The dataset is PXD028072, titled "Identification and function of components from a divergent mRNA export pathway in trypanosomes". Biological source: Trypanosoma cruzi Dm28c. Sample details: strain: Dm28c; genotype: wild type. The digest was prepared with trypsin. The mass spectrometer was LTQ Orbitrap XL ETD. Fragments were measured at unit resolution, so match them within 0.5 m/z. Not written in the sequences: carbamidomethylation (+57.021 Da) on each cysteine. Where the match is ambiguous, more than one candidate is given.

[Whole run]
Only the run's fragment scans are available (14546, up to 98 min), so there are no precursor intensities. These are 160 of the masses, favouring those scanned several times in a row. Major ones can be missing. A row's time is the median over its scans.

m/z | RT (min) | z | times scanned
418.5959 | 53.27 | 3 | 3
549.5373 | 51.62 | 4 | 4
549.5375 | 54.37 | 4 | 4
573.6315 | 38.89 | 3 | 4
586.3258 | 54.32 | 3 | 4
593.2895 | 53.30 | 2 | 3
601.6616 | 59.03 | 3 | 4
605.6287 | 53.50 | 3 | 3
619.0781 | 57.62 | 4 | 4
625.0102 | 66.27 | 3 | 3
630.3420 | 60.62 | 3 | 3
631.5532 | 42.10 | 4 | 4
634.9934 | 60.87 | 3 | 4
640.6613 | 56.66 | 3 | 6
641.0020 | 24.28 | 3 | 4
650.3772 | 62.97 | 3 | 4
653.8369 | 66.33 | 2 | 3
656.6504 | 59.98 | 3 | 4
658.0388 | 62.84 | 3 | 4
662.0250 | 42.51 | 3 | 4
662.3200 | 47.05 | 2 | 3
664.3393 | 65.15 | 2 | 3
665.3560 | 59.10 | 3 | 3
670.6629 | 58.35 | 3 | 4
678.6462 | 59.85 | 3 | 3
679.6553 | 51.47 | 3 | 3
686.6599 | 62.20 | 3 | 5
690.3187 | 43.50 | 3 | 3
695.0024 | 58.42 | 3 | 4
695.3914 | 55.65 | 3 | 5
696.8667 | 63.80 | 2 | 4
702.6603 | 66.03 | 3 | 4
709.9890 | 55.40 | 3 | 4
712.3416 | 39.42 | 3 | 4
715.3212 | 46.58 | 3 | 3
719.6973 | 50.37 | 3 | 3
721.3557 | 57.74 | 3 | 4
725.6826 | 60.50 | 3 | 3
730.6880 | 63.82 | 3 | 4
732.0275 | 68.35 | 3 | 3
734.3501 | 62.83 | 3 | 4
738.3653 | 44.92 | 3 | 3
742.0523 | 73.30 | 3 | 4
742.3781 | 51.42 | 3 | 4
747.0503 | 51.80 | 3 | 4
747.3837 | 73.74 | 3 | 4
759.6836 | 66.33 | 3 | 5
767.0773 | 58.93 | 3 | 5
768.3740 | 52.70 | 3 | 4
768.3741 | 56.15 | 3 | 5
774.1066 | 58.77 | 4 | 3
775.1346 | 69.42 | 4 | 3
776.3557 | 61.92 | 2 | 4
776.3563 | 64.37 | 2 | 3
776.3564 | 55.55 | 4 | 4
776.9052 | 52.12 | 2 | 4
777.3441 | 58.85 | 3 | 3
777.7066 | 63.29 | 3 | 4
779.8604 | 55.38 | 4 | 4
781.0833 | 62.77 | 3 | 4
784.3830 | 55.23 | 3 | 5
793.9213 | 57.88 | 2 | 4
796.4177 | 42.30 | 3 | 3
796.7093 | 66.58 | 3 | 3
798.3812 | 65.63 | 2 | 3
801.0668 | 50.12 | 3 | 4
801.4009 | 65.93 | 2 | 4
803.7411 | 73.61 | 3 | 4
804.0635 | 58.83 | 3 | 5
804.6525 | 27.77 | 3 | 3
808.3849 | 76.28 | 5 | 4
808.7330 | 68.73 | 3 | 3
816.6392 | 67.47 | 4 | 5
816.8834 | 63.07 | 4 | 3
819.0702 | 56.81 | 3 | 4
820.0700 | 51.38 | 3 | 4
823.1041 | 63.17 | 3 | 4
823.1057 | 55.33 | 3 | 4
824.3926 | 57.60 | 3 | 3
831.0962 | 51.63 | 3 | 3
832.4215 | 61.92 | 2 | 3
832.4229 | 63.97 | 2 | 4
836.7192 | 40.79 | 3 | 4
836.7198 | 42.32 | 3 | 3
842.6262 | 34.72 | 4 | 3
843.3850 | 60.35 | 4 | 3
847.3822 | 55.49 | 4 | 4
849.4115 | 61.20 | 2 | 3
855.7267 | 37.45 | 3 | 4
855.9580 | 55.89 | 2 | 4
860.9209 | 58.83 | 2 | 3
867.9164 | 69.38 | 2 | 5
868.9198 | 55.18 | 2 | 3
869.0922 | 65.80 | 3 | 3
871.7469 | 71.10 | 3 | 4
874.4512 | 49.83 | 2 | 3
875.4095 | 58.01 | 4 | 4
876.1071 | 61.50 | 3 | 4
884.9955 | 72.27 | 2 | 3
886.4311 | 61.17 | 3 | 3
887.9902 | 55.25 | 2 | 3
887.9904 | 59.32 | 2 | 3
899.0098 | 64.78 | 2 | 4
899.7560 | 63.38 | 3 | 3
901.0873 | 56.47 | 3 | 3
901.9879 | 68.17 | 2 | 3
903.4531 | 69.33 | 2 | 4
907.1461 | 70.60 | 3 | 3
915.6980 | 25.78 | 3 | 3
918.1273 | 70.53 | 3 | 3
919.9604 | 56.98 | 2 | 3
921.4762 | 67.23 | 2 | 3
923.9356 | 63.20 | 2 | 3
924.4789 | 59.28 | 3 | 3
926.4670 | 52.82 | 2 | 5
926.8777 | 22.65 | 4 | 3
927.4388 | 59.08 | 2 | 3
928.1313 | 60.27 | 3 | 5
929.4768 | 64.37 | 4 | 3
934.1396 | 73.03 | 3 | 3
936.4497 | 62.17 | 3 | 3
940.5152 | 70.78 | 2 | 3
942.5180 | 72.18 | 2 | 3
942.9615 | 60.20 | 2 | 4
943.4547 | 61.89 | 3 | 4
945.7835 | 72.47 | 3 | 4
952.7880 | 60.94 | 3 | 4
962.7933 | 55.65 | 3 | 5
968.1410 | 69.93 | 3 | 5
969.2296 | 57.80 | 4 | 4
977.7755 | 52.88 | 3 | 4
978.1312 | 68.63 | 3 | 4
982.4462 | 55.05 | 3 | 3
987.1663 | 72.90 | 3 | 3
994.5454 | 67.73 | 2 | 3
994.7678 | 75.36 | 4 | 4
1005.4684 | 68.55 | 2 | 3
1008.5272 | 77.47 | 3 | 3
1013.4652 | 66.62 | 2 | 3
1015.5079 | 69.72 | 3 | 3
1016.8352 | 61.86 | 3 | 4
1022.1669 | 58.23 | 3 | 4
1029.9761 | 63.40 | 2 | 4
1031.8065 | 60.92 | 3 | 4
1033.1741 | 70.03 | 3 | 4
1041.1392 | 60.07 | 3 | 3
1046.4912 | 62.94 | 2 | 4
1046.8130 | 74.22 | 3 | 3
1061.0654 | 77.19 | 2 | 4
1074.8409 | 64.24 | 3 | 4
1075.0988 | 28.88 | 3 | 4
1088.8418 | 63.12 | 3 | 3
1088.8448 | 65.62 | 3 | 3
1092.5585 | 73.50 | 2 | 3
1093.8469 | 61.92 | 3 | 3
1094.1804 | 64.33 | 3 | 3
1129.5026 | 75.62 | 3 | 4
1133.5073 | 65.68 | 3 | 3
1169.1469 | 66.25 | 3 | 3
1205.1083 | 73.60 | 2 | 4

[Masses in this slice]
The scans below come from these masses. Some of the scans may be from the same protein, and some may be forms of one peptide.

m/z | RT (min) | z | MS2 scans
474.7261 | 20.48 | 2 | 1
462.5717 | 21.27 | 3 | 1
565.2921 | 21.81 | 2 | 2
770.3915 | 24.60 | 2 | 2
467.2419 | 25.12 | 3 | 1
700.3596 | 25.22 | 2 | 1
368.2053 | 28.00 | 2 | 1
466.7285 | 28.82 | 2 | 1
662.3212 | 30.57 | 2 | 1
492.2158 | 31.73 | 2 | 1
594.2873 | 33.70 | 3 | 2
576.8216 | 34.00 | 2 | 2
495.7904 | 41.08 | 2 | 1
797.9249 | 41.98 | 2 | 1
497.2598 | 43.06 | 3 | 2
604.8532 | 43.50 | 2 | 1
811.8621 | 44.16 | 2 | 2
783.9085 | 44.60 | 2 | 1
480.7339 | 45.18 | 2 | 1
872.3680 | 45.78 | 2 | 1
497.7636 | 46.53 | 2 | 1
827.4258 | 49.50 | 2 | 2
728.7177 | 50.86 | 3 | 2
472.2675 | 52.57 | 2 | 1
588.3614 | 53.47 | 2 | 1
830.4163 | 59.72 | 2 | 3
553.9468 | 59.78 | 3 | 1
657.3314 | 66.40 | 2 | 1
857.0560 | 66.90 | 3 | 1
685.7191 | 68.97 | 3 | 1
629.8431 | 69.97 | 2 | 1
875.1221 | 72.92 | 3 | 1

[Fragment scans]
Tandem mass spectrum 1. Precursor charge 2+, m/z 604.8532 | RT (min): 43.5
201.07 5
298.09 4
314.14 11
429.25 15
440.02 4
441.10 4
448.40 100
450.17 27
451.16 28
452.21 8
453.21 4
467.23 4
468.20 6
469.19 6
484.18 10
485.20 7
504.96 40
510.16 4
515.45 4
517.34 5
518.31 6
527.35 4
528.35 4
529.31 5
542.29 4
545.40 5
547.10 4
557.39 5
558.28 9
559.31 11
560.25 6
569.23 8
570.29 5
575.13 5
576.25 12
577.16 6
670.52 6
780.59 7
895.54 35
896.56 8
Hits: {"SILPQLQPGQK": "almost certain"}
Source protein: Glucose-6-phosphate isomerase (TCDM_05039, V5DG44)
Peak annotations:
201.07 5 b2
298.09 4 ?
314.14 11 b3 or y3-18
429.25 15 y4
440.02 4 ?
441.10 4 ?
448.40 100 y8^2
450.17 27 ?
451.16 28 ?
452.21 8 ?
453.21 4 ?
467.23 4 ?
468.20 6 ?
469.19 6 ?
484.18 10 ?
485.20 7 ?
504.96 40 y9^2
510.16 4 ?
515.45 4 ?
517.34 5 ?
518.31 6 ?
527.35 4 ?
528.35 4 ?
529.31 5 ?
542.29 4 ?
545.40 5 ?
547.10 4 ?
557.39 5 y5
558.28 9 ?
559.31 11 ?
560.25 6 ?
569.23 8 ?
570.29 5 ?
575.13 5 ?
576.25 12 ?
577.16 6 ?
670.52 6 y6
780.59 7 b7
895.54 35 y8
896.56 8 y8+i

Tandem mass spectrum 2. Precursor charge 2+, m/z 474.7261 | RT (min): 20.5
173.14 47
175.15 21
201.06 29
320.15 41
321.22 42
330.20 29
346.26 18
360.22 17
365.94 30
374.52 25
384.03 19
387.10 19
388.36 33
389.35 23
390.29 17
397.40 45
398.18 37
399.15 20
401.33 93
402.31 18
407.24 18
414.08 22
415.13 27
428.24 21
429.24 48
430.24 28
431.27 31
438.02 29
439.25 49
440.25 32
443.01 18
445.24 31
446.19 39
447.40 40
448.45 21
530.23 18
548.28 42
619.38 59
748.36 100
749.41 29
Hits: {"SLEAM(+15.99)PER": "almost certain"}
Source protein: aspartate transaminase (TCDM_00869, V5BVY2)
Peak annotations:
173.14 47 a2
175.15 21 y1
201.06 29 b2
320.15 41 ?
321.22 42 ?
330.20 29 b3
346.26 18 ?
360.22 17 ?
365.94 30 ?
374.52 25 ?
384.03 19 ?
387.10 19 ?
388.36 33 ?
389.35 23 ?
390.29 17 ?
397.40 45 ?
398.18 37 ?
399.15 20 ?
401.33 93 y3 or b4
402.31 18 ?
407.24 18 ?
414.08 22 ?
415.13 27 ?
428.24 21 ?
429.24 48 ?
430.24 28 ?
431.27 31 y7^2
438.02 29 ?
439.25 49 ?
440.25 32 ?
443.01 18 ?
445.24 31 ?
446.19 39 ?
447.40 40 ?
448.45 21 ?
530.23 18 b5-18 or y4-18
548.28 42 y4
619.38 59 y5
748.36 100 y6
749.41 29 y6+i

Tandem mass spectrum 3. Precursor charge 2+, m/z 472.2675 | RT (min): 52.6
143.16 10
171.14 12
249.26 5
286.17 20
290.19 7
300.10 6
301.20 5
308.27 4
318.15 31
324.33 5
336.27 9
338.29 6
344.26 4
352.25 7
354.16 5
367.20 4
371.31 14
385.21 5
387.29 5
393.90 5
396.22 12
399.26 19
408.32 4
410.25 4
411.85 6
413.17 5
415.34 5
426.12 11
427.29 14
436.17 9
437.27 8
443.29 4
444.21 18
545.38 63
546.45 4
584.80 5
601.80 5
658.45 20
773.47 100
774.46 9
Hits: {"GIDLPGMLK": "highly likely"}
Source protein: aspartate transaminase (TCDM_00869, V5BVY2)
Peak annotations:
143.16 10 a2
171.14 12 b2
249.26 5 ?
286.17 20 b3
290.19 7 ?
300.10 6 ?
301.20 5 ?
308.27 4 ?
318.15 31 ?
324.33 5 ?
336.27 9 ?
338.29 6 ?
344.26 4 ?
352.25 7 ?
354.16 5 ?
367.20 4 ?
371.31 14 a4
385.21 5 ?
387.29 5 y7^2
393.90 5 ?
396.22 12 ?
399.26 19 b4
408.32 4 ?
410.25 4 ?
411.85 6 ?
413.17 5 ?
415.34 5 ?
426.12 11 ?
427.29 14 ?
436.17 9 ?
437.27 8 ?
443.29 4 ?
444.21 18 ?
545.38 63 y5
546.45 4 y5+i
584.80 5 ?
601.80 5 ?
658.45 20 y6
773.47 100 y7
774.46 9 y7+i

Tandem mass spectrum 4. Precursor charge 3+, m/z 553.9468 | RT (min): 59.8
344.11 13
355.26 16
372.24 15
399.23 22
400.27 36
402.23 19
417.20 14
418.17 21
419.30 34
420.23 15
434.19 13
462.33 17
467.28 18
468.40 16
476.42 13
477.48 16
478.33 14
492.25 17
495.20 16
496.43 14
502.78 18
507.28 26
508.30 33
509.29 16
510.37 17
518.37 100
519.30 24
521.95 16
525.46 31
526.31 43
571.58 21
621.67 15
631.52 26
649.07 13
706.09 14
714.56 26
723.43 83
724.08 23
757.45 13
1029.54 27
Hits: {"TLPECLADEIVNASK": "highly likely"}
Source protein: 40S ribosomal protein S5 (TCDM_14216, V5BRX6)
Peak annotations:
344.11 13 ?
355.26 16 ?
372.24 15 ?
399.23 22 ?
400.27 36 ?
402.23 19 y4-17
417.20 14 ?
418.17 21 ?
419.30 34 y4
420.23 15 ?
434.19 13 ?
462.33 17 ?
467.28 18 ?
468.40 16 ?
476.42 13 ?
477.48 16 ?
478.33 14 ?
492.25 17 ?
495.20 16 ?
496.43 14 ?
502.78 18 ?
507.28 26 ?
508.30 33 ?
509.29 16 ?
510.37 17 ?
518.37 100 y5
519.30 24 y5+i
521.95 16 ?
525.46 31 ?
526.31 43 ?
571.58 21 ?
621.67 15 b11^2
631.52 26 y6
649.07 13 ?
706.09 14 ?
714.56 26 ?
723.43 83 y13^2
724.08 23 ?
757.45 13 b14^2
1029.54 27 b9

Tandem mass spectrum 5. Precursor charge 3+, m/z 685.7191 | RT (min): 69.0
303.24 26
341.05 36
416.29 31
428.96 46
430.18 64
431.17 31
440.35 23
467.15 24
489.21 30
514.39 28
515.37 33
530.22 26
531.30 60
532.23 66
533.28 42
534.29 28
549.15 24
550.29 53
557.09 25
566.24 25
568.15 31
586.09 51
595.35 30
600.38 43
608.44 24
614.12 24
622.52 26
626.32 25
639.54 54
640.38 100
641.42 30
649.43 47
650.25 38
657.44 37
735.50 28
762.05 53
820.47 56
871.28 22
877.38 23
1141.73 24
Hits: {"VAEVSNEALTVIAATAVLQR": "highly likely"}
Source protein: Phosphatidylinositol 4-phosphate 5-kinase (TCDM_08783, V5BBF6)
Peak annotations:
303.24 26 y2
341.05 36 ?
416.29 31 y3
428.96 46 ?
430.18 64 ?
431.17 31 ?
440.35 23 ?
467.15 24 ?
489.21 30 ?
514.39 28 ?
515.37 33 y4
530.22 26 ?
531.30 60 ?
532.23 66 ?
533.28 42 ?
534.29 28 ?
549.15 24 ?
550.29 53 ?
557.09 25 b11^2
566.24 25 ?
568.15 31 ?
586.09 51 ?
595.35 30 ?
600.38 43 b6
608.44 24 ?
614.12 24 b12^2
622.52 26 ?
626.32 25 ?
639.54 54 ?
640.38 100 b13-18^2
641.42 30 ?
649.43 47 b13^2
650.25 38 ?
657.44 37 ?
735.50 28 b15^2
762.05 53 b16-18^2
820.47 56 b17^2
871.28 22 ?
877.38 23 b18^2
1141.73 24 ?

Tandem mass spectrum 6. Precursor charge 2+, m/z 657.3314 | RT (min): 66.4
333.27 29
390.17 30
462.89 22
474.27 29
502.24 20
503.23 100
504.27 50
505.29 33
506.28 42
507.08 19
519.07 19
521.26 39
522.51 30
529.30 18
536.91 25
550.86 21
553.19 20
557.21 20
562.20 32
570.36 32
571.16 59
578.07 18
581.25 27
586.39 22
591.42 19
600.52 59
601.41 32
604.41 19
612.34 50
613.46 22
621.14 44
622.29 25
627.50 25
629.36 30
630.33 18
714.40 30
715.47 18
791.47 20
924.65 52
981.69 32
Hits: {"(+42.01)-MESPINPAVWK": "almost certain"}
Source protein: Uncharacterized protein (TCDM_04545, V5B0R0)
Peak annotations:
333.27 29 y2
390.17 30 b3
462.89 22 y8^2
474.27 29 ?
502.24 20 ?
503.23 100 y4
504.27 50 ?
505.29 33 ?
506.28 42 y9^2
507.08 19 ?
519.07 19 ?
521.26 39 ?
522.51 30 ?
529.30 18 ?
536.91 25 ?
550.86 21 ?
553.19 20 ?
557.21 20 ?
562.20 32 ?
570.36 32 ?
571.16 59 y10^2
578.07 18 ?
581.25 27 ?
586.39 22 ?
591.42 19 ?
600.52 59 y5
601.41 32 ?
604.41 19 ?
612.34 50 ?
613.46 22 ?
621.14 44 ?
622.29 25 ?
627.50 25 ?
629.36 30 ?
630.33 18 ?
714.40 30 b6 or y6
715.47 18 ?
791.47 20 ?
924.65 52 y8
981.69 32 b9

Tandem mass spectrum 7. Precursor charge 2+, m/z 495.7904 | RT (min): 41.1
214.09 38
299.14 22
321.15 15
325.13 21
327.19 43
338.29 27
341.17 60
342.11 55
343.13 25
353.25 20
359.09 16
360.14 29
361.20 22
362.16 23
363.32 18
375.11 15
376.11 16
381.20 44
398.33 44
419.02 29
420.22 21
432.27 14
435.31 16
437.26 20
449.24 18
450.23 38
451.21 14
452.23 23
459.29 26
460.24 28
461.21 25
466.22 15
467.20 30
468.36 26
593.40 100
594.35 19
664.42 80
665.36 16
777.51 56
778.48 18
Hits: {"VNLAVGVYR": "almost certain"}
Source protein: aspartate transaminase (TCDM_00869, V5BVY2)
Peak annotations:
214.09 38 b2
299.14 22 ?
321.15 15 y2-17
325.13 21 ?
327.19 43 b3
338.29 27 y2
341.17 60 ?
342.11 55 ?
343.13 25 ?
353.25 20 ?
359.09 16 ?
360.14 29 ?
361.20 22 ?
362.16 23 ?
363.32 18 ?
375.11 15 ?
376.11 16 ?
381.20 44 ?
398.33 44 b4
419.02 29 ?
420.22 21 ?
432.27 14 ?
435.31 16 ?
437.26 20 y3
449.24 18 ?
450.23 38 ?
451.21 14 ?
452.23 23 ?
459.29 26 ?
460.24 28 ?
461.21 25 ?
466.22 15 ?
467.20 30 ?
468.36 26 ?
593.40 100 y5
594.35 19 y5+i
664.42 80 y6
665.36 16 y6+i
777.51 56 y7
778.48 18 y7+i

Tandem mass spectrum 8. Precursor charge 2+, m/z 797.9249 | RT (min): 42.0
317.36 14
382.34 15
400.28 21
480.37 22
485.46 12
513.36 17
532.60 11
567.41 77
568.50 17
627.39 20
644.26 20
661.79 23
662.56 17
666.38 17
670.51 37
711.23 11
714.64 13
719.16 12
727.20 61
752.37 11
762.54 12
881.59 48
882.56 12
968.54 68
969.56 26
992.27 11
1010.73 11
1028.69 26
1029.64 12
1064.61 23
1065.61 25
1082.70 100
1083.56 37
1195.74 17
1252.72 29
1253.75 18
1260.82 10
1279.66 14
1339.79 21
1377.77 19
Hits: {"AAISGLNSTNVSYVAK": "almost certain"}
Source protein: aspartate transaminase (TCDM_00869, V5BVY2)
Peak annotations:
317.36 14 y3
382.34 15 b5-18
400.28 21 b5
480.37 22 y4
485.46 12 ?
513.36 17 b6
532.60 11 ?
567.41 77 y5
568.50 17 y5+i
627.39 20 b7
644.26 20 ?
661.79 23 ?
662.56 17 ?
666.38 17 y6
670.51 37 y13^2
711.23 11 ?
714.64 13 ?
719.16 12 ?
727.20 61 y14^2
752.37 11 ?
762.54 12 y7-18 or y15^2
881.59 48 y8
882.56 12 y8+i
968.54 68 y9
969.56 26 y9+i
992.27 11 ?
1010.73 11 ?
1028.69 26 b11
1029.64 12 b11+i
1064.61 23 y10-18
1065.61 25 y10-17
1082.70 100 y10
1083.56 37 y10+i
1195.74 17 y11
1252.72 29 y12
1253.75 18 y12+i
1260.82 10 ?
1279.66 14 ?
1339.79 21 y13
1377.77 19 b14

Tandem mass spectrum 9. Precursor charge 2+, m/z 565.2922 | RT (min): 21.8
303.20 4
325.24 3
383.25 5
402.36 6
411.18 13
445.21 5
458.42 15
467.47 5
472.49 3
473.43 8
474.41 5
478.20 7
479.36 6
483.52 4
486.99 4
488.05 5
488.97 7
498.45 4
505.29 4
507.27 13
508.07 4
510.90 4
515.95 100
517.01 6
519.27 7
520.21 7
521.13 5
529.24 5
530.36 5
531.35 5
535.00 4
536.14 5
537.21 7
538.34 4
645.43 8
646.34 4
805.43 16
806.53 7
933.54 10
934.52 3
Hits: {"VPQCTAAVQR": "almost certain"}
Source protein: Uncharacterized protein (TCDM_04545, V5B0R0)
Peak annotations:
303.20 4 y2
325.24 3 b3
383.25 5 ?
402.36 6 y3
411.18 13 ?
445.21 5 ?
458.42 15 y8-18^2
467.47 5 ?
472.49 3 ?
473.43 8 y4
474.41 5 ?
478.20 7 ?
479.36 6 ?
483.52 4 ?
486.99 4 ?
488.05 5 ?
488.97 7 ?
498.45 4 ?
505.29 4 ?
507.27 13 ?
508.07 4 ?
510.90 4 ?
515.95 100 y9^2
517.01 6 ?
519.27 7 ?
520.21 7 ?
521.13 5 ?
529.24 5 ?
530.36 5 ?
531.35 5 ?
535.00 4 ?
536.14 5 ?
537.21 7 ?
538.34 4 ?
645.43 8 y6
646.34 4 y6+i
805.43 16 y7
806.53 7 y7+i
933.54 10 y8
934.52 3 y8+i

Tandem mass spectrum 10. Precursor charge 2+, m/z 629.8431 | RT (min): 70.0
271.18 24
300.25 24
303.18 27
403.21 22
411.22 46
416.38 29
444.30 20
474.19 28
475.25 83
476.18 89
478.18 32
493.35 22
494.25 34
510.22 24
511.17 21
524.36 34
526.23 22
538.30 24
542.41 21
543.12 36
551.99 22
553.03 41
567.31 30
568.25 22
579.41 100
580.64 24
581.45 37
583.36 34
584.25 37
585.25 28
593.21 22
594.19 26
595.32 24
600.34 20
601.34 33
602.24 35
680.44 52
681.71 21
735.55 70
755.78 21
Hits: {"(-17.03)-QIGELGVYIGAR": "almost certain"}
Source protein: Phosphatidylinositol 4-phosphate 5-kinase (TCDM_08783, V5BBF6)
Peak annotations:
271.18 24 ?
300.25 24 ?
303.18 27 y3
403.21 22 ?
411.22 46 b4
416.38 29 y4
444.30 20 ?
474.19 28 ?
475.25 83 ?
476.18 89 ?
478.18 32 ?
493.35 22 ?
494.25 34 ?
510.22 24 ?
511.17 21 ?
524.36 34 b5
526.23 22 ?
538.30 24 ?
542.41 21 ?
543.12 36 ?
551.99 22 ?
553.03 41 ?
567.31 30 ?
568.25 22 ?
579.41 100 y5
580.64 24 ?
581.45 37 b6
583.36 34 ?
584.25 37 ?
585.25 28 ?
593.21 22 ?
594.19 26 ?
595.32 24 ?
600.34 20 ?
601.34 33 ?
602.24 35 ?
680.44 52 b7
681.71 21 ?
735.55 70 y7
755.78 21 ?

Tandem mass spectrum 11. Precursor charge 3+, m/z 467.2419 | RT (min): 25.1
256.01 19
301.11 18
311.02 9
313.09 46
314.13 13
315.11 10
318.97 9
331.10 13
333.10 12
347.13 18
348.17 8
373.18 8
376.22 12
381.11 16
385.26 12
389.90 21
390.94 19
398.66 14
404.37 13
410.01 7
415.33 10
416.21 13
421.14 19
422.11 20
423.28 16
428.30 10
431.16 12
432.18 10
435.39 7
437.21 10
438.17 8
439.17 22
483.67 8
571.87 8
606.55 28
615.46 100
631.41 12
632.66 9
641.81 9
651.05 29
Hits: {"VASCHTLGGTGALR": "almost certain"}
Source protein: aspartate transaminase (TCDM_00869, V5BVY2)
Peak annotations:
256.01 19 ?
301.11 18 ?
311.02 9 ?
313.09 46 ?
314.13 13 ?
315.11 10 ?
318.97 9 ?
331.10 13 ?
333.10 12 ?
347.13 18 ?
348.17 8 ?
373.18 8 y8^2
376.22 12 ?
381.11 16 ?
385.26 12 b7^2
389.90 21 ?
390.94 19 ?
398.66 14 ?
404.37 13 ?
410.01 7 ?
415.33 10 ?
416.21 13 y4
421.14 19 ?
422.11 20 ?
423.28 16 ?
428.30 10 ?
431.16 12 ?
432.18 10 ?
435.39 7 ?
437.21 10 ?
438.17 8 ?
439.17 22 ?
483.67 8 ?
571.87 8 y11^2
606.55 28 ?
615.46 100 y12^2
631.41 12 y7
632.66 9 ?
641.81 9 ?
651.05 29 y13^2

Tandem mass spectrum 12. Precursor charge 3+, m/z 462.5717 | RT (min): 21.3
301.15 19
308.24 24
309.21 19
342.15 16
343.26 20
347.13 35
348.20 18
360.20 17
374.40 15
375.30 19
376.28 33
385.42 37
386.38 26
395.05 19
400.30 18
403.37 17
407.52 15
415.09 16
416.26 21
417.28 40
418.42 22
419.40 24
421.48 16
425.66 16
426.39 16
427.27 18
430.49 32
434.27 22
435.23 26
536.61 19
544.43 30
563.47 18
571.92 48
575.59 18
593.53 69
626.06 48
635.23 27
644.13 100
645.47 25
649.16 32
Hits: {"VTNHDSSTNGLIK": "almost certain"}
Source protein: Glucose-6-phosphate isomerase (TCDM_05039, V5DG44)
Peak annotations:
301.15 19 ?
308.24 24 ?
309.21 19 ?
342.15 16 ?
343.26 20 ?
347.13 35 ?
348.20 18 ?
360.20 17 ?
374.40 15 ?
375.30 19 ?
376.28 33 ?
385.42 37 ?
386.38 26 ?
395.05 19 ?
400.30 18 ?
403.37 17 ?
407.52 15 ?
415.09 16 ?
416.26 21 ?
417.28 40 ?
418.42 22 ?
419.40 24 ?
421.48 16 ?
425.66 16 ?
426.39 16 ?
427.27 18 ?
430.49 32 y4
434.27 22 b4-18
435.23 26 b4-17
536.61 19 y10^2
544.43 30 y5
563.47 18 ?
571.92 48 ?
575.59 18 ?
593.53 69 y11^2
626.06 48 ?
635.23 27 ?
644.13 100 y12^2
645.47 25 y6
649.16 32 ?

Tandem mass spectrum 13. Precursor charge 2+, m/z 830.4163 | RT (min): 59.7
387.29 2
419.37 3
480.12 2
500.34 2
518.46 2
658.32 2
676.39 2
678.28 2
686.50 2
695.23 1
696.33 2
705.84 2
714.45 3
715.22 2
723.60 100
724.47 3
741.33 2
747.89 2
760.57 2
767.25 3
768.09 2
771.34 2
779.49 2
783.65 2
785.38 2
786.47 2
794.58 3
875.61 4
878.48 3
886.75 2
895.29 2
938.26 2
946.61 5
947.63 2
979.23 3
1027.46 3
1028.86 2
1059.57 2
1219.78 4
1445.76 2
Same neutral mass as scan 4, in a different charge state and at about the same time. The peaks in common include that scan's y4, y5 and y13^2.
Hits: {"TLPECLADEIVNASK": "almost certain"}
Source protein: 40S ribosomal protein S5 (TCDM_14216, V5BRX6)
Peak annotations:
387.29 2 ?
419.37 3 y4
480.12 2 ?
500.34 2 ?
518.46 2 y5
658.32 2 ?
676.39 2 ?
678.28 2 ?
686.50 2 ?
695.23 1 ?
696.33 2 ?
705.84 2 ?
714.45 3 b6
715.22 2 ?
723.60 100 y13^2
724.47 3 ?
741.33 2 ?
747.89 2 ?
760.57 2 ?
767.25 3 ?
768.09 2 ?
771.34 2 ?
779.49 2 ?
783.65 2 ?
785.38 2 b7
786.47 2 ?
794.58 3 ?
875.61 4 y8
878.48 3 ?
886.75 2 ?
895.29 2 ?
938.26 2 ?
946.61 5 y9
947.63 2 y9+i
979.23 3 ?
1027.46 3 ?
1028.86 2 ?
1059.57 2 ?
1219.78 4 y11
1445.76 2 ?

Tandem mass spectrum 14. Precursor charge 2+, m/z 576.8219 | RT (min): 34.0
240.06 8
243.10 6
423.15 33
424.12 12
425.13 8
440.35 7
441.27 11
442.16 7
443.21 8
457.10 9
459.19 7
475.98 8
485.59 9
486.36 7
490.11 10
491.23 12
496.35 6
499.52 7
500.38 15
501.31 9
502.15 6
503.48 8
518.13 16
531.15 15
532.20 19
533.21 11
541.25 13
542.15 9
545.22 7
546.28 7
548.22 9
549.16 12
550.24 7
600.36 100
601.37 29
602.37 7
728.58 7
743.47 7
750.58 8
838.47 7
Hits: {"(-17.03)-QALEKPGGLTR": "almost certain"}
Source protein: Proteasome subunit beta (C3747_235g26, A0A2V2VQC1)
Peak annotations:
240.06 8 ?
243.10 6 ?
423.15 33 ?
424.12 12 ?
425.13 8 ?
440.35 7 ?
441.27 11 ?
442.16 7 ?
443.21 8 ?
457.10 9 ?
459.19 7 ?
475.98 8 ?
485.59 9 ?
486.36 7 ?
490.11 10 ?
491.23 12 ?
496.35 6 ?
499.52 7 ?
500.38 15 ?
501.31 9 ?
502.15 6 ?
503.48 8 y5
518.13 16 ?
531.15 15 ?
532.20 19 ?
533.21 11 ?
541.25 13 ?
542.15 9 ?
545.22 7 ?
546.28 7 ?
548.22 9 ?
549.16 12 ?
550.24 7 ?
600.36 100 y6
601.37 29 y6+i
602.37 7 ?
728.58 7 y7
743.47 7 ?
750.58 8 ?
838.47 7 ?

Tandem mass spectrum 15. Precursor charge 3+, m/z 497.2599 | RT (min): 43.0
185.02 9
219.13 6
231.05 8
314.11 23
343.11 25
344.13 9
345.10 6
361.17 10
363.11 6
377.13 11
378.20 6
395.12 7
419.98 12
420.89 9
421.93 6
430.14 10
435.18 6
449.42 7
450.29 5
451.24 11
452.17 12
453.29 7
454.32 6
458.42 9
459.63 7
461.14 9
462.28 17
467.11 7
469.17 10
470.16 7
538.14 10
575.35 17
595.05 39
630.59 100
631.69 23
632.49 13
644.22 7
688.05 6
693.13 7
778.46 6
Hits: {"DDANRPFVLESVK": "almost certain"}
Source protein: aspartate transaminase (TCDM_00869, V5BVY2)
Peak annotations:
185.02 9 ?
219.13 6 ?
231.05 8 b2
314.11 23 ?
343.11 25 ?
344.13 9 ?
345.10 6 ?
361.17 10 ?
363.11 6 ?
377.13 11 ?
378.20 6 ?
395.12 7 ?
419.98 12 ?
420.89 9 ?
421.93 6 ?
430.14 10 ?
435.18 6 ?
449.42 7 ?
450.29 5 ?
451.24 11 ?
452.17 12 ?
453.29 7 ?
454.32 6 ?
458.42 9 b8^2
459.63 7 ?
461.14 9 ?
462.28 17 y4
467.11 7 ?
469.17 10 ?
470.16 7 ?
538.14 10 y9^2
575.35 17 y5
595.05 39 y10^2
630.59 100 y11^2
631.69 23 ?
632.49 13 ?
644.22 7 ?
688.05 6 y12^2
693.13 7 ?
778.46 6 ?

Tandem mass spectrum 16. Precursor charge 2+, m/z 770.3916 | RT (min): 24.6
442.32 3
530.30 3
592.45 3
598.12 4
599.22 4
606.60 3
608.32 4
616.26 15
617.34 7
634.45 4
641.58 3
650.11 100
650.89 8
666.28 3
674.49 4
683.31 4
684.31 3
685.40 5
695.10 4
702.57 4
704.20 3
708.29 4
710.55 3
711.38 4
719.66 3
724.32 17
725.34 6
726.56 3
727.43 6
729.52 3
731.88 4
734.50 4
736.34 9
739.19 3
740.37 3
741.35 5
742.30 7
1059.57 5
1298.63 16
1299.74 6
Hits: {"LQPAANAEASGATNPK": "highly likely"}
Source protein: Protein dpy-30 (TCDM_04149, V5BHK4)
Peak annotations:
442.32 3 y4-17
530.30 3 y5
592.45 3 ?
598.12 4 ?
599.22 4 ?
606.60 3 ?
608.32 4 ?
616.26 15 ?
617.34 7 ?
634.45 4 ?
641.58 3 ?
650.11 100 y14^2
650.89 8 ?
666.28 3 b7
674.49 4 y7
683.31 4 ?
684.31 3 ?
685.40 5 ?
695.10 4 ?
702.57 4 ?
704.20 3 ?
708.29 4 ?
710.55 3 ?
711.38 4 ?
719.66 3 ?
724.32 17 ?
725.34 6 ?
726.56 3 ?
727.43 6 y8-18
729.52 3 ?
731.88 4 ?
734.50 4 ?
736.34 9 ?
739.19 3 ?
740.37 3 ?
741.35 5 ?
742.30 7 ?
1059.57 5 y11
1298.63 16 y14
1299.74 6 y14+i

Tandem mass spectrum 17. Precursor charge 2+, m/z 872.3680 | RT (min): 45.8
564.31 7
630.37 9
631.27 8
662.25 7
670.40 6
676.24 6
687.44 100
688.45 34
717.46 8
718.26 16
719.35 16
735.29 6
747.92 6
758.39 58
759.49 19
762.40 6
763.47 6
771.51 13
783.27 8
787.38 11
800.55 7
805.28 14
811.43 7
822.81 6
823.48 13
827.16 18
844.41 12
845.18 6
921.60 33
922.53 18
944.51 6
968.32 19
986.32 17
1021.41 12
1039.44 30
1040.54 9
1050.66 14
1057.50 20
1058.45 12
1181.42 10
Hits: {"SDTGSDMEYAPINGMR": "highly likely"}
Source protein: aspartate transaminase (TCDM_00869, V5BVY2)
Peak annotations:
564.31 7 ?
630.37 9 ?
631.27 8 ?
662.25 7 ?
670.40 6 y6-17
676.24 6 b7-18
687.44 100 y6
688.45 34 y6+i
717.46 8 ?
718.26 16 ?
719.35 16 ?
735.29 6 ?
747.92 6 ?
758.39 58 y7
759.49 19 y7+i
762.40 6 ?
763.47 6 ?
771.51 13 y14^2
783.27 8 ?
787.38 11 ?
800.55 7 ?
805.28 14 b8-18
811.43 7 ?
822.81 6 ?
823.48 13 b8
827.16 18 ?
844.41 12 ?
845.18 6 ?
921.60 33 y8
922.53 18 y8+i
944.51 6 ?
968.32 19 b9-18
986.32 17 b9
1021.41 12 ?
1039.44 30 b10-18
1040.54 9 b10-18+i
1050.66 14 y9
1057.50 20 b10
1058.45 12 b10+i
1181.42 10 y10

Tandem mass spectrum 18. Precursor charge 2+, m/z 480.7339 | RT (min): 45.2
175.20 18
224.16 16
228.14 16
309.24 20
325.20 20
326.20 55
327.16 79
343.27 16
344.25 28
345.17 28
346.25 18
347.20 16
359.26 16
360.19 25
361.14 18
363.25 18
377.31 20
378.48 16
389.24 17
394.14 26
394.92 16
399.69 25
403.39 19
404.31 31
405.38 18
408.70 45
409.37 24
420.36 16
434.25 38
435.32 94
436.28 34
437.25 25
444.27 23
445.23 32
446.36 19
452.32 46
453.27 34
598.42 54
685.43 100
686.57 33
Hits: {"SGMSYFLR": "almost certain"}
Source protein: Uncharacterized protein (TCDM_04545, V5B0R0)
Peak annotations:
175.20 18 y1
224.16 16 ?
228.14 16 ?
309.24 20 ?
325.20 20 ?
326.20 55 ?
327.16 79 ?
343.27 16 y5^2
344.25 28 ?
345.17 28 ?
346.25 18 ?
347.20 16 ?
359.26 16 ?
360.19 25 ?
361.14 18 ?
363.25 18 b4
377.31 20 ?
378.48 16 ?
389.24 17 ?
394.14 26 ?
394.92 16 ?
399.69 25 ?
403.39 19 ?
404.31 31 ?
405.38 18 ?
408.70 45 y6^2
409.37 24 ?
420.36 16 ?
434.25 38 ?
435.32 94 y3
436.28 34 y3+i
437.25 25 ?
444.27 23 ?
445.23 32 ?
446.36 19 ?
452.32 46 ?
453.27 34 ?
598.42 54 y4
685.43 100 y5
686.57 33 y5+i

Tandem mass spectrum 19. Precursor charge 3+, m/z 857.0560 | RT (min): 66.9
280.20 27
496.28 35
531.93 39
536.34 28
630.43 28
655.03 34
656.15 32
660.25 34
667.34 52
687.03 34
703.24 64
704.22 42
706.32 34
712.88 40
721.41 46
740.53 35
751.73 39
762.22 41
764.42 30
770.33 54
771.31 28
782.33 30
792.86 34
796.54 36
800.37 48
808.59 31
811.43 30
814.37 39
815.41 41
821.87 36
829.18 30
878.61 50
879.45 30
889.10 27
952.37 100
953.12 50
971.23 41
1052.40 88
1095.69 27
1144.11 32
Hits: {"(-17.03)-QGLGQSIFPNGDVYTGEYENNQR": "more likely than not"}
Source protein: Phosphatidylinositol 4-phosphate 5-kinase (TCDM_08783, V5BBF6), if the peptide is right
Peak annotations:
280.20 27 ?
496.28 35 ?
531.93 39 ?
536.34 28 b6-18
630.43 28 ?
655.03 34 ?
656.15 32 ?
660.25 34 y5
667.34 52 b7
687.03 34 y11^2
703.24 64 ?
704.22 42 ?
706.32 34 ?
712.88 40 ?
721.41 46 b14-18^2
740.53 35 ?
751.73 39 ?
762.22 41 ?
764.42 30 ?
770.33 54 ?
771.31 28 ?
782.33 30 ?
792.86 34 ?
796.54 36 ?
800.37 48 ?
808.59 31 ?
811.43 30 ?
814.37 39 b8
815.41 41 ?
821.87 36 ?
829.18 30 ?
878.61 50 y15^2
879.45 30 ?
889.10 27 ?
952.37 100 y7
953.12 50 ?
971.23 41 ?
1052.40 88 y18^2
1095.69 27 ?
1144.11 32 ?

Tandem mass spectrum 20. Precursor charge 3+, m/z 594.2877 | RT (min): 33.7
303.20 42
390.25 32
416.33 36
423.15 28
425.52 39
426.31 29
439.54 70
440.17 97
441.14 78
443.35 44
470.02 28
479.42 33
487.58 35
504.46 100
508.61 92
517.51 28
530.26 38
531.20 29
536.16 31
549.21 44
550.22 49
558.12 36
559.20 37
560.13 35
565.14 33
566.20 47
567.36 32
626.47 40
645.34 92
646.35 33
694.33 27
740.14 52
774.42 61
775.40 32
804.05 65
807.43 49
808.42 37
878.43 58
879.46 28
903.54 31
Hits: {"AGIGHEELAEEDNLQR": "almost certain"}
Source protein: Uncharacterized protein (TCDM_04545, V5B0R0)
Peak annotations:
303.20 42 y2
390.25 32 ?
416.33 36 y3
423.15 28 ?
425.52 39 ?
426.31 29 ?
439.54 70 ?
440.17 97 ?
441.14 78 ?
443.35 44 ?
470.02 28 ?
479.42 33 ?
487.58 35 ?
504.46 100 b10^2
508.61 92 ?
517.51 28 ?
530.26 38 y4
531.20 29 ?
536.16 31 ?
549.21 44 ?
550.22 49 ?
558.12 36 ?
559.20 37 ?
560.13 35 ?
565.14 33 ?
566.20 47 ?
567.36 32 ?
626.47 40 b12^2
645.34 92 y5
646.35 33 y5+i
694.33 27 b7
740.14 52 b14^2
774.42 61 y6
775.40 32 y6+i
804.05 65 b15^2
807.43 49 b8
808.42 37 ?
878.43 58 b9
879.46 28 b9+i
903.54 31 y7

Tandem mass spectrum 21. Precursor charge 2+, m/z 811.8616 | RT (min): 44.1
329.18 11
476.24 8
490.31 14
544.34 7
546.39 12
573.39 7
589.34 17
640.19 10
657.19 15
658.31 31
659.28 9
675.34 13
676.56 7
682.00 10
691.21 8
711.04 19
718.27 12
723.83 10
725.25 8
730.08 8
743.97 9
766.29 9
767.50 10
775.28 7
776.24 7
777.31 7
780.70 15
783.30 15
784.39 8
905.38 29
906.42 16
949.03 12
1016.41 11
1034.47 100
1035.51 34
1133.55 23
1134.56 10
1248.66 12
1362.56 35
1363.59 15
Hits: {"FINDVEDDEELER": "almost certain"}
Source protein: Phosphatidylinositol 4-phosphate 5-kinase (TCDM_08783, V5BBF6)
Peak annotations:
329.18 11 ?
476.24 8 ?
490.31 14 b4
544.34 7 ?
546.39 12 y4
573.39 7 ?
589.34 17 b5
640.19 10 ?
657.19 15 ?
658.31 31 y5-17
659.28 9 y5-17+i
675.34 13 y5
676.56 7 ?
682.00 10 y11^2
691.21 8 ?
711.04 19 ?
718.27 12 b6
723.83 10 ?
725.25 8 ?
730.08 8 ?
743.97 9 ?
766.29 9 ?
767.50 10 ?
775.28 7 ?
776.24 7 ?
777.31 7 ?
780.70 15 ?
783.30 15 ?
784.39 8 ?
905.38 29 y7
906.42 16 y7+i
949.03 12 ?
1016.41 11 y8-18
1034.47 100 y8
1035.51 34 y8+i
1133.55 23 y9
1134.56 10 y9+i
1248.66 12 y10
1362.56 35 y11
1363.59 15 y11+i

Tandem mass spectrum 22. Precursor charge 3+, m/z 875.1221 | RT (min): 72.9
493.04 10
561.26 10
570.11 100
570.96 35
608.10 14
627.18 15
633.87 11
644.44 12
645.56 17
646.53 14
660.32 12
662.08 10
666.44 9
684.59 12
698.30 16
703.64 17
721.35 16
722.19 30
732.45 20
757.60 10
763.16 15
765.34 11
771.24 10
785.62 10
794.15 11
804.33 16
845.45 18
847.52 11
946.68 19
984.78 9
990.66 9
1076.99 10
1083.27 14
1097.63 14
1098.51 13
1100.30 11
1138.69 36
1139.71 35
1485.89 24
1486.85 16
Hits: {"VIAGDGNPLFIDCLPPVLSGDAQVR": "highly likely"}
Source protein: AB hydrolase-1 domain-containing protein (TCDM_00679, V5BBC2)
Peak annotations:
493.04 10 b10^2
561.26 10 ?
570.11 100 y11^2
570.96 35 ?
608.10 14 ?
627.18 15 ?
633.87 11 ?
644.44 12 ?
645.56 17 y6
646.53 14 ?
660.32 12 ?
662.08 10 ?
666.44 9 ?
684.59 12 ?
698.30 16 ?
703.64 17 ?
721.35 16 ?
722.19 30 ?
732.45 20 y7
757.60 10 ?
763.16 15 ?
765.34 11 ?
771.24 10 ?
785.62 10 ?
794.15 11 ?
804.33 16 ?
845.45 18 y8
847.52 11 ?
946.68 19 b18^2
984.78 9 ?
990.66 9 ?
1076.99 10 ?
1083.27 14 ?
1097.63 14 b11
1098.51 13 ?
1100.30 11 ?
1138.69 36 y11
1139.71 35 ?
1485.89 24 b14
1486.85 16 b14+i

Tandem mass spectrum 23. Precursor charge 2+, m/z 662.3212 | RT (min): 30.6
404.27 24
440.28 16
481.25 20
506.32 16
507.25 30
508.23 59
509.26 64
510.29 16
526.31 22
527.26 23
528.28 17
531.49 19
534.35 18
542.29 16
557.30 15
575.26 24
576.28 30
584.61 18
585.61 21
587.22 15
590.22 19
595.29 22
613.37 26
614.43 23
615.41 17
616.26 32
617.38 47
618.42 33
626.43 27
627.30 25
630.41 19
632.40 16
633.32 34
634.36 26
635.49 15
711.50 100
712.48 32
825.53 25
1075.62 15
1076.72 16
Hits: {"TM(+15.99)YSNPPITGAR": "highly likely"}
Source protein: aspartate transaminase (TCDM_00869, V5BVY2)
Peak annotations:
404.27 24 y4
440.28 16 ?
481.25 20 b4-18
506.32 16 ?
507.25 30 ?
508.23 59 ?
509.26 64 ?
510.29 16 ?
526.31 22 ?
527.26 23 ?
528.28 17 ?
531.49 19 ?
534.35 18 ?
542.29 16 ?
557.30 15 ?
575.26 24 ?
576.28 30 ?
584.61 18 ?
585.61 21 ?
587.22 15 ?
590.22 19 ?
595.29 22 b5-18
613.37 26 b5
614.43 23 y6
615.41 17 ?
616.26 32 ?
617.38 47 ?
618.42 33 ?
626.43 27 ?
627.30 25 ?
630.41 19 ?
632.40 16 ?
633.32 34 ?
634.36 26 ?
635.49 15 ?
711.50 100 y7
712.48 32 y7+i
825.53 25 y8
1075.62 15 y10
1076.72 16 ?

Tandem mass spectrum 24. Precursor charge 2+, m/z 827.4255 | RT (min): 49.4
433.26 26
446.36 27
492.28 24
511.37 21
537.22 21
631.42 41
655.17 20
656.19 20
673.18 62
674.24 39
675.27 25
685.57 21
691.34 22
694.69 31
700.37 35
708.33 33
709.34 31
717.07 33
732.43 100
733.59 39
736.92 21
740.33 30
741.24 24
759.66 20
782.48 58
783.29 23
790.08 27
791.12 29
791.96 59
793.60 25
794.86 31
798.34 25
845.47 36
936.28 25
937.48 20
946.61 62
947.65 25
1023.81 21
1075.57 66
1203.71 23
Hits: {"TFTTQETITNALSAR": "almost certain"}
Source protein: Glucose-6-phosphate isomerase (TCDM_05039, V5DG44)
Peak annotations:
433.26 26 b4-18
446.36 27 y4
492.28 24 ?
511.37 21 ?
537.22 21 ?
631.42 41 y6
655.17 20 ?
656.19 20 ?
673.18 62 ?
674.24 39 ?
675.27 25 ?
685.57 21 ?
691.34 22 b6-17
694.69 31 ?
700.37 35 ?
708.33 33 b6
709.34 31 ?
717.07 33 ?
732.43 100 y7
733.59 39 y7+i
736.92 21 ?
740.33 30 ?
741.24 24 ?
759.66 20 ?
782.48 58 ?
783.29 23 ?
790.08 27 ?
791.12 29 ?
791.96 59 ?
793.60 25 ?
794.86 31 ?
798.34 25 ?
845.47 36 y8
936.28 25 ?
937.48 20 ?
946.61 62 y9
947.65 25 y9+i
1023.81 21 ?
1075.57 66 y10
1203.71 23 y11

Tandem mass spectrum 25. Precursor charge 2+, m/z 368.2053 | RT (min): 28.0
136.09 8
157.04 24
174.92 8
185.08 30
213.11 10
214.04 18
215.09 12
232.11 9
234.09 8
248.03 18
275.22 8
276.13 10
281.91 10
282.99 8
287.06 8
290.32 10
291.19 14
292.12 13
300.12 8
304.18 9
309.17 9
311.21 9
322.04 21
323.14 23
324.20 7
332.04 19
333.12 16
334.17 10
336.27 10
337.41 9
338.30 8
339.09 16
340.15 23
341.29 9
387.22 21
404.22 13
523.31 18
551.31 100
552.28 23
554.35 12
Hits: {"ALFAGEK": "highly likely"}
Source protein: Glucose-6-phosphate isomerase (TCDM_05039, V5DG44)
Peak annotations:
136.09 8 ?
157.04 24 a2
174.92 8 ?
185.08 30 b2
213.11 10 ?
214.04 18 ?
215.09 12 ?
232.11 9 ?
234.09 8 ?
248.03 18 ?
275.22 8 ?
276.13 10 y2
281.91 10 ?
282.99 8 ?
287.06 8 ?
290.32 10 ?
291.19 14 ?
292.12 13 ?
300.12 8 ?
304.18 9 a3
309.17 9 ?
311.21 9 ?
322.04 21 ?
323.14 23 ?
324.20 7 ?
332.04 19 ?
333.12 16 y3
334.17 10 ?
336.27 10 ?
337.41 9 ?
338.30 8 ?
339.09 16 ?
340.15 23 ?
341.29 9 ?
387.22 21 ?
404.22 13 y4
523.31 18 ?
551.31 100 y5
552.28 23 y5+i
554.35 12 ?

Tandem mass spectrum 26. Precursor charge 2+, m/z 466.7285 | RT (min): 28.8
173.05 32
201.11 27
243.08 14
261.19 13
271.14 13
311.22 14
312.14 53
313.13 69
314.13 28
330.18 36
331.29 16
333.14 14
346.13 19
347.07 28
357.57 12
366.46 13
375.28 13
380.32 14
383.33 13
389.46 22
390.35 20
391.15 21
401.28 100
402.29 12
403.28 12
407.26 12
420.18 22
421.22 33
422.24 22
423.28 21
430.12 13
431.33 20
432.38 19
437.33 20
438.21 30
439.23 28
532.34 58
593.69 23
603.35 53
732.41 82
Relative to scan 2, the neutral mass is about 16.00 Da lighter. Shared peaks include that scan's b2 and b3. Shifted by that mass: scan 2's y4 to 532.34, y5 to 603.35, y6 to 732.41.
Hits: {"SLEAMPER": "almost certain"}
Source protein: aspartate transaminase (TCDM_00869, V5BVY2)
Peak annotations:
173.05 32 a2
201.11 27 b2
243.08 14 ?
261.19 13 ?
271.14 13 ?
311.22 14 ?
312.14 53 b3-18
313.13 69 ?
314.13 28 ?
330.18 36 b3
331.29 16 ?
333.14 14 ?
346.13 19 ?
347.07 28 ?
357.57 12 ?
366.46 13 ?
375.28 13 ?
380.32 14 ?
383.33 13 b4-18 or y3-18
389.46 22 ?
390.35 20 ?
391.15 21 ?
401.28 100 y3 or b4
402.29 12 ?
403.28 12 ?
407.26 12 ?
420.18 22 ?
421.22 33 ?
422.24 22 ?
423.28 21 ?
430.12 13 ?
431.33 20 ?
432.38 19 ?
437.33 20 ?
438.21 30 ?
439.23 28 ?
532.34 58 y4
593.69 23 ?
603.35 53 y5
732.41 82 y6

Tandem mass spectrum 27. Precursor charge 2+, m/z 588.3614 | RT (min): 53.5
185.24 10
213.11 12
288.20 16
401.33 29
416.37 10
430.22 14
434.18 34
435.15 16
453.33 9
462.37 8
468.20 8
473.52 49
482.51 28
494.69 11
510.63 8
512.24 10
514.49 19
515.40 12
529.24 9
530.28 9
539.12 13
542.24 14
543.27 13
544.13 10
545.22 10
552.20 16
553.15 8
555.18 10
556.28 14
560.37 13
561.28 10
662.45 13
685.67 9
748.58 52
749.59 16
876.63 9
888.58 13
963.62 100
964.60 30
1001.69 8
Hits: {"VLSQYALLIR": "almost certain"}
Source protein: aspartate transaminase (TCDM_00869, V5BVY2)
Peak annotations:
185.24 10 a2
213.11 12 b2
288.20 16 y2
401.33 29 y3
416.37 10 ?
430.22 14 ?
434.18 34 ?
435.15 16 ?
453.33 9 ?
462.37 8 ?
468.20 8 ?
473.52 49 y8-18^2
482.51 28 y8^2
494.69 11 ?
510.63 8 ?
512.24 10 ?
514.49 19 y4
515.40 12 ?
529.24 9 ?
530.28 9 ?
539.12 13 y9^2
542.24 14 ?
543.27 13 ?
544.13 10 ?
545.22 10 ?
552.20 16 ?
553.15 8 ?
555.18 10 ?
556.28 14 ?
560.37 13 ?
561.28 10 ?
662.45 13 b6
685.67 9 ?
748.58 52 y6
749.59 16 y6+i
876.63 9 y7
888.58 13 b8
963.62 100 y8
964.60 30 y8+i
1001.69 8 b9

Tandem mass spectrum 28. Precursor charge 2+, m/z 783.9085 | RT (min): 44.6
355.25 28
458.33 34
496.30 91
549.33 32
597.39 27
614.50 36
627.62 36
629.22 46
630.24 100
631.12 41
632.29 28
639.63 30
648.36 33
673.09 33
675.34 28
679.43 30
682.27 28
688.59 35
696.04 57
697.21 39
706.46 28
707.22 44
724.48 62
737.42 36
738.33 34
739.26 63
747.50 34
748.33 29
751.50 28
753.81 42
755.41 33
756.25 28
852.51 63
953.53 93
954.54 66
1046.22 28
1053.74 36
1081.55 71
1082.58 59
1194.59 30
Hits: {"LSATLQTQEVSFSR": "almost certain"}
Source protein: Transmembrane protein (TCDM_14196, V5B239)
Peak annotations:
355.25 28 b4-18
458.33 34 a5
496.30 91 y4
549.33 32 ?
597.39 27 b6-17
614.50 36 b6
627.62 36 ?
629.22 46 ?
630.24 100 ?
631.12 41 ?
632.29 28 ?
639.63 30 ?
648.36 33 y11^2
673.09 33 ?
675.34 28 ?
679.43 30 ?
682.27 28 ?
688.59 35 ?
696.04 57 ?
697.21 39 ?
706.46 28 y6-18
707.22 44 ?
724.48 62 y6
737.42 36 ?
738.33 34 ?
739.26 63 ?
747.50 34 ?
748.33 29 ?
751.50 28 ?
753.81 42 ?
755.41 33 ?
756.25 28 ?
852.51 63 y7
953.53 93 y8
954.54 66 y8+i
1046.22 28 ?
1053.74 36 ?
1081.55 71 y9
1082.58 59 y9+i
1194.59 30 y10

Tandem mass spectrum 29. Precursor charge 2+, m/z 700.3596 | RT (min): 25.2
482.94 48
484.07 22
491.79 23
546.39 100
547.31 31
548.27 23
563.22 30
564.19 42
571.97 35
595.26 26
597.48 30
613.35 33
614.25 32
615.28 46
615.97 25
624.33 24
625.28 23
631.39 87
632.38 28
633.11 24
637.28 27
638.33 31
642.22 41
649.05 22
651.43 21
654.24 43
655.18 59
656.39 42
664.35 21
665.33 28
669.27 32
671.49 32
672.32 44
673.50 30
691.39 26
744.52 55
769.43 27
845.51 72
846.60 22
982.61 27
The same neutral mass as scan 11, in a different charge state and at about the same time. Shared peaks include scan 11's y7, y11^2 and y12^2.
Hits: {"VASCHTLGGTGALR": "almost certain"}
Source protein: aspartate transaminase (TCDM_00869, V5BVY2)
Peak annotations:
482.94 48 ?
484.07 22 ?
491.79 23 y10^2
546.39 100 ?
547.31 31 ?
548.27 23 ?
563.22 30 ?
564.19 42 ?
571.97 35 y11^2
595.26 26 ?
597.48 30 ?
613.35 33 ?
614.25 32 ?
615.28 46 y12^2
615.97 25 ?
624.33 24 ?
625.28 23 ?
631.39 87 y7
632.38 28 y7+i
633.11 24 ?
637.28 27 ?
638.33 31 b6-18
642.22 41 ?
649.05 22 ?
651.43 21 ?
654.24 43 ?
655.18 59 ?
656.39 42 ?
664.35 21 ?
665.33 28 ?
669.27 32 ?
671.49 32 ?
672.32 44 ?
673.50 30 ?
691.39 26 precursor-18^2
744.52 55 y8
769.43 27 b7
845.51 72 y9
846.60 22 y9+i
982.61 27 y10

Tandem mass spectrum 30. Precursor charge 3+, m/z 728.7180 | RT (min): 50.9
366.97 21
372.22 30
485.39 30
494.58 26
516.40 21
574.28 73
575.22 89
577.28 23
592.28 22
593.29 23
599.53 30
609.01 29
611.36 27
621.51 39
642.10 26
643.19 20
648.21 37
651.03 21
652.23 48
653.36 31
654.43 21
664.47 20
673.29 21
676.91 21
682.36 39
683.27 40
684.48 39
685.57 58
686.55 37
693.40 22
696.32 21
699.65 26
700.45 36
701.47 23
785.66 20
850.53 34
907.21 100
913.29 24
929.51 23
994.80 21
Hits: {"ELESAGGKSEDEIQLLIPQK": "highly likely"}
Source protein: Glucose-6-phosphate isomerase (TCDM_05039, V5DG44)
Peak annotations:
366.97 21 ?
372.22 30 y3 or b3
485.39 30 y4
494.58 26 b10^2
516.40 21 ?
574.28 73 ?
575.22 89 ?
577.28 23 ?
592.28 22 ?
593.29 23 ?
599.53 30 ?
609.01 29 ?
611.36 27 ?
621.51 39 ?
642.10 26 ?
643.19 20 ?
648.21 37 y18^3
651.03 21 ?
652.23 48 ?
653.36 31 ?
654.43 21 ?
664.47 20 b13-18^2
673.29 21 b13^2
676.91 21 ?
682.36 39 ?
683.27 40 ?
684.48 39 ?
685.57 58 ?
686.55 37 ?
693.40 22 y6-18
696.32 21 ?
699.65 26 ?
700.45 36 ?
701.47 23 ?
785.66 20 ?
850.53 34 b16^2
907.21 100 y17^2 or b17^2
913.29 24 ?
929.51 23 ?
994.80 21 ?

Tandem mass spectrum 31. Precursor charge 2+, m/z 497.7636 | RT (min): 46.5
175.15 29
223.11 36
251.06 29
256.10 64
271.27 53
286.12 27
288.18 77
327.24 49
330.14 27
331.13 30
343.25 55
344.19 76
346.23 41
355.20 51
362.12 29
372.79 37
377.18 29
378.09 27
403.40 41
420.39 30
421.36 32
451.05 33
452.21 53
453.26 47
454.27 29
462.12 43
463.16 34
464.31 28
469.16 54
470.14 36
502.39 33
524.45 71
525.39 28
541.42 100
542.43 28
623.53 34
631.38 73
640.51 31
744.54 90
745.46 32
Hits: {"YSLEVDLR": "almost certain"}
Source protein: Glucose-6-phosphate isomerase (TCDM_05039, V5DG44)
Peak annotations:
175.15 29 y1
223.11 36 a2
251.06 29 b2
256.10 64 ?
271.27 53 ?
286.12 27 ?
288.18 77 y2
327.24 49 ?
330.14 27 ?
331.13 30 ?
343.25 55 ?
344.19 76 ?
346.23 41 b3-18
355.20 51 ?
362.12 29 ?
372.79 37 y6^2
377.18 29 ?
378.09 27 ?
403.40 41 y3
420.39 30 ?
421.36 32 ?
451.05 33 ?
452.21 53 ?
453.26 47 ?
454.27 29 ?
462.12 43 ?
463.16 34 ?
464.31 28 ?
469.16 54 ?
470.14 36 ?
502.39 33 y4
524.45 71 ?
525.39 28 ?
541.42 100 ?
542.43 28 ?
623.53 34 ?
631.38 73 y5
640.51 31 ?
744.54 90 y6
745.46 32 y6+i

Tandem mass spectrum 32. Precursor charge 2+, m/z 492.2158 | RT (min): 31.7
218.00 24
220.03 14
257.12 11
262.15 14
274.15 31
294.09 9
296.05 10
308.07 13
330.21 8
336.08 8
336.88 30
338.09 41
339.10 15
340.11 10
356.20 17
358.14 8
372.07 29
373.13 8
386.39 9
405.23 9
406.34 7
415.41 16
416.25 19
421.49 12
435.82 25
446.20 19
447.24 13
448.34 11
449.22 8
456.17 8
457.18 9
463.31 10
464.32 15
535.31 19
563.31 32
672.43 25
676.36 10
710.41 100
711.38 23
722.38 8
Hits: {"LCFGEDSR": "almost certain"}
Source protein: aspartate transaminase (TCDM_00869, V5BVY2)
Peak annotations:
218.00 24 ?
220.03 14 ?
257.12 11 ?
262.15 14 y2
274.15 31 b2
294.09 9 ?
296.05 10 ?
308.07 13 ?
330.21 8 ?
336.08 8 ?
336.88 30 ?
338.09 41 ?
339.10 15 ?
340.11 10 ?
356.20 17 ?
358.14 8 ?
372.07 29 ?
373.13 8 ?
386.39 9 ?
405.23 9 ?
406.34 7 ?
415.41 16 ?
416.25 19 ?
421.49 12 ?
435.82 25 y7^2
446.20 19 ?
447.24 13 ?
448.34 11 ?
449.22 8 ?
456.17 8 ?
457.18 9 ?
463.31 10 ?
464.32 15 ?
535.31 19 ?
563.31 32 y5
672.43 25 ?
676.36 10 ?
710.41 100 y6
711.38 23 y6+i
722.38 8 b6

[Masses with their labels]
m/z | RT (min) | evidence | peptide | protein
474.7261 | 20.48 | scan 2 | SLEAM(+15.99)PER | aspartate transaminase (V5BVY2)
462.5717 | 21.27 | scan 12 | VTNHDSSTNGLIK | Glucose-6-phosphate isomerase (V5DG44)
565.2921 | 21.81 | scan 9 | VPQCTAAVQR | Uncharacterized protein (V5B0R0)
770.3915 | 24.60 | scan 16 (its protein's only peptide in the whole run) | LQPAANAEASGATNPK | Protein dpy-30 (V5BHK4) (rests on one peptide)
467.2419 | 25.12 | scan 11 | VASCHTLGGTGALR | aspartate transaminase (V5BVY2)
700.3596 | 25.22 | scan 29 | VASCHTLGGTGALR | aspartate transaminase (V5BVY2)
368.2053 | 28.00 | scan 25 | ALFAGEK | Glucose-6-phosphate isomerase (V5DG44)
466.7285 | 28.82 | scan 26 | SLEAMPER | aspartate transaminase (V5BVY2)
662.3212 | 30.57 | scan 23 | TM(+15.99)YSNPPITGAR | aspartate transaminase (V5BVY2)
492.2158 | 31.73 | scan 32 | LCFGEDSR | aspartate transaminase (V5BVY2)
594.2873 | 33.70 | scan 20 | AGIGHEELAEEDNLQR | Uncharacterized protein (V5B0R0)
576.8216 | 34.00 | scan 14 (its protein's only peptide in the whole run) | (-17.03)-QALEKPGGLTR | Proteasome subunit beta (A0A2V2VQC1) (rests on one peptide)
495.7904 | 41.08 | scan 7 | VNLAVGVYR | aspartate transaminase (V5BVY2)
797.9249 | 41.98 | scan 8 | AAISGLNSTNVSYVAK | aspartate transaminase (V5BVY2)
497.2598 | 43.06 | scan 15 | DDANRPFVLESVK | aspartate transaminase (V5BVY2)
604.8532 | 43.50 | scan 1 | SILPQLQPGQK | Glucose-6-phosphate isomerase (V5DG44)
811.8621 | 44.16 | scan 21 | FINDVEDDEELER | Phosphatidylinositol 4-phosphate 5-kinase (V5BBF6)
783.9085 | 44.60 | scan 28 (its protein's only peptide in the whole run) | LSATLQTQEVSFSR | Transmembrane protein (V5B239) (rests on one peptide)
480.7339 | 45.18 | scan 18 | SGMSYFLR | Uncharacterized protein (V5B0R0)
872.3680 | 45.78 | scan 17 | SDTGSDMEYAPINGMR | aspartate transaminase (V5BVY2)
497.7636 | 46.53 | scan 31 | YSLEVDLR | Glucose-6-phosphate isomerase (V5DG44)
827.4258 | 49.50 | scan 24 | TFTTQETITNALSAR | Glucose-6-phosphate isomerase (V5DG44)
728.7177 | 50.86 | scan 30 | ELESAGGKSEDEIQLLIPQK | Glucose-6-phosphate isomerase (V5DG44)
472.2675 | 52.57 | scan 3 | GIDLPGMLK | aspartate transaminase (V5BVY2)
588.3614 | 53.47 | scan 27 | VLSQYALLIR | aspartate transaminase (V5BVY2)
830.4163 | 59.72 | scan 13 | TLPECLADEIVNASK | 40S ribosomal protein S5 (V5BRX6)
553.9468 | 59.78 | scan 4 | TLPECLADEIVNASK | 40S ribosomal protein S5 (V5BRX6)
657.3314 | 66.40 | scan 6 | (+42.01)-MESPINPAVWK | Uncharacterized protein (V5B0R0)
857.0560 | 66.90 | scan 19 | (-17.03)-QGLGQSIFPNGDVYTGEYENNQR (uncertain) | Phosphatidylinositol 4-phosphate 5-kinase (V5BBF6), if the peptide is right
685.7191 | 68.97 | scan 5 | VAEVSNEALTVIAATAVLQR | Phosphatidylinositol 4-phosphate 5-kinase (V5BBF6)
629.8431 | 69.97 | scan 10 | (-17.03)-QIGELGVYIGAR | Phosphatidylinositol 4-phosphate 5-kinase (V5BBF6)
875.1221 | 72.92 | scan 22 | VIAGDGNPLFIDCLPPVLSGDAQVR | AB hydrolase-1 domain-containing protein (V5BBC2)

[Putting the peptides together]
- Scans 1, 12, 24, 25, 30 and 31: 6 peptides of Glucose-6-phosphate isomerase (TCDM_05039, V5DG44). These scans cover residues 86-93, 132-138, 261-275, 500-519 and 577-600 of its 608 residues.
- Scans 2, 3, 7, 8, 11, 15, 17, 23, 26, 27, 29 and 32: 10 peptides of aspartate transaminase (TCDM_00869, V5BVY2). These scans cover residues 53-74, 76-91, 100-107, 114-127, 176-192, 292-313 and 396-411 of its 418 residues.
- Scans 5, 10 and 21: 3 peptides of Phosphatidylinositol 4-phosphate 5-kinase (TCDM_08783, V5BBF6). These scans cover residues 13-25, 166-177 and 639-658 of its 720 residues. Scan 19 may belong here too.
- Scans 6, 9, 18 and 20: 4 peptides of Uncharacterized protein (TCDM_04545, V5B0R0). These scans cover residues 1-11, 235-242, 265-280 and 353-362 of its 412 residues.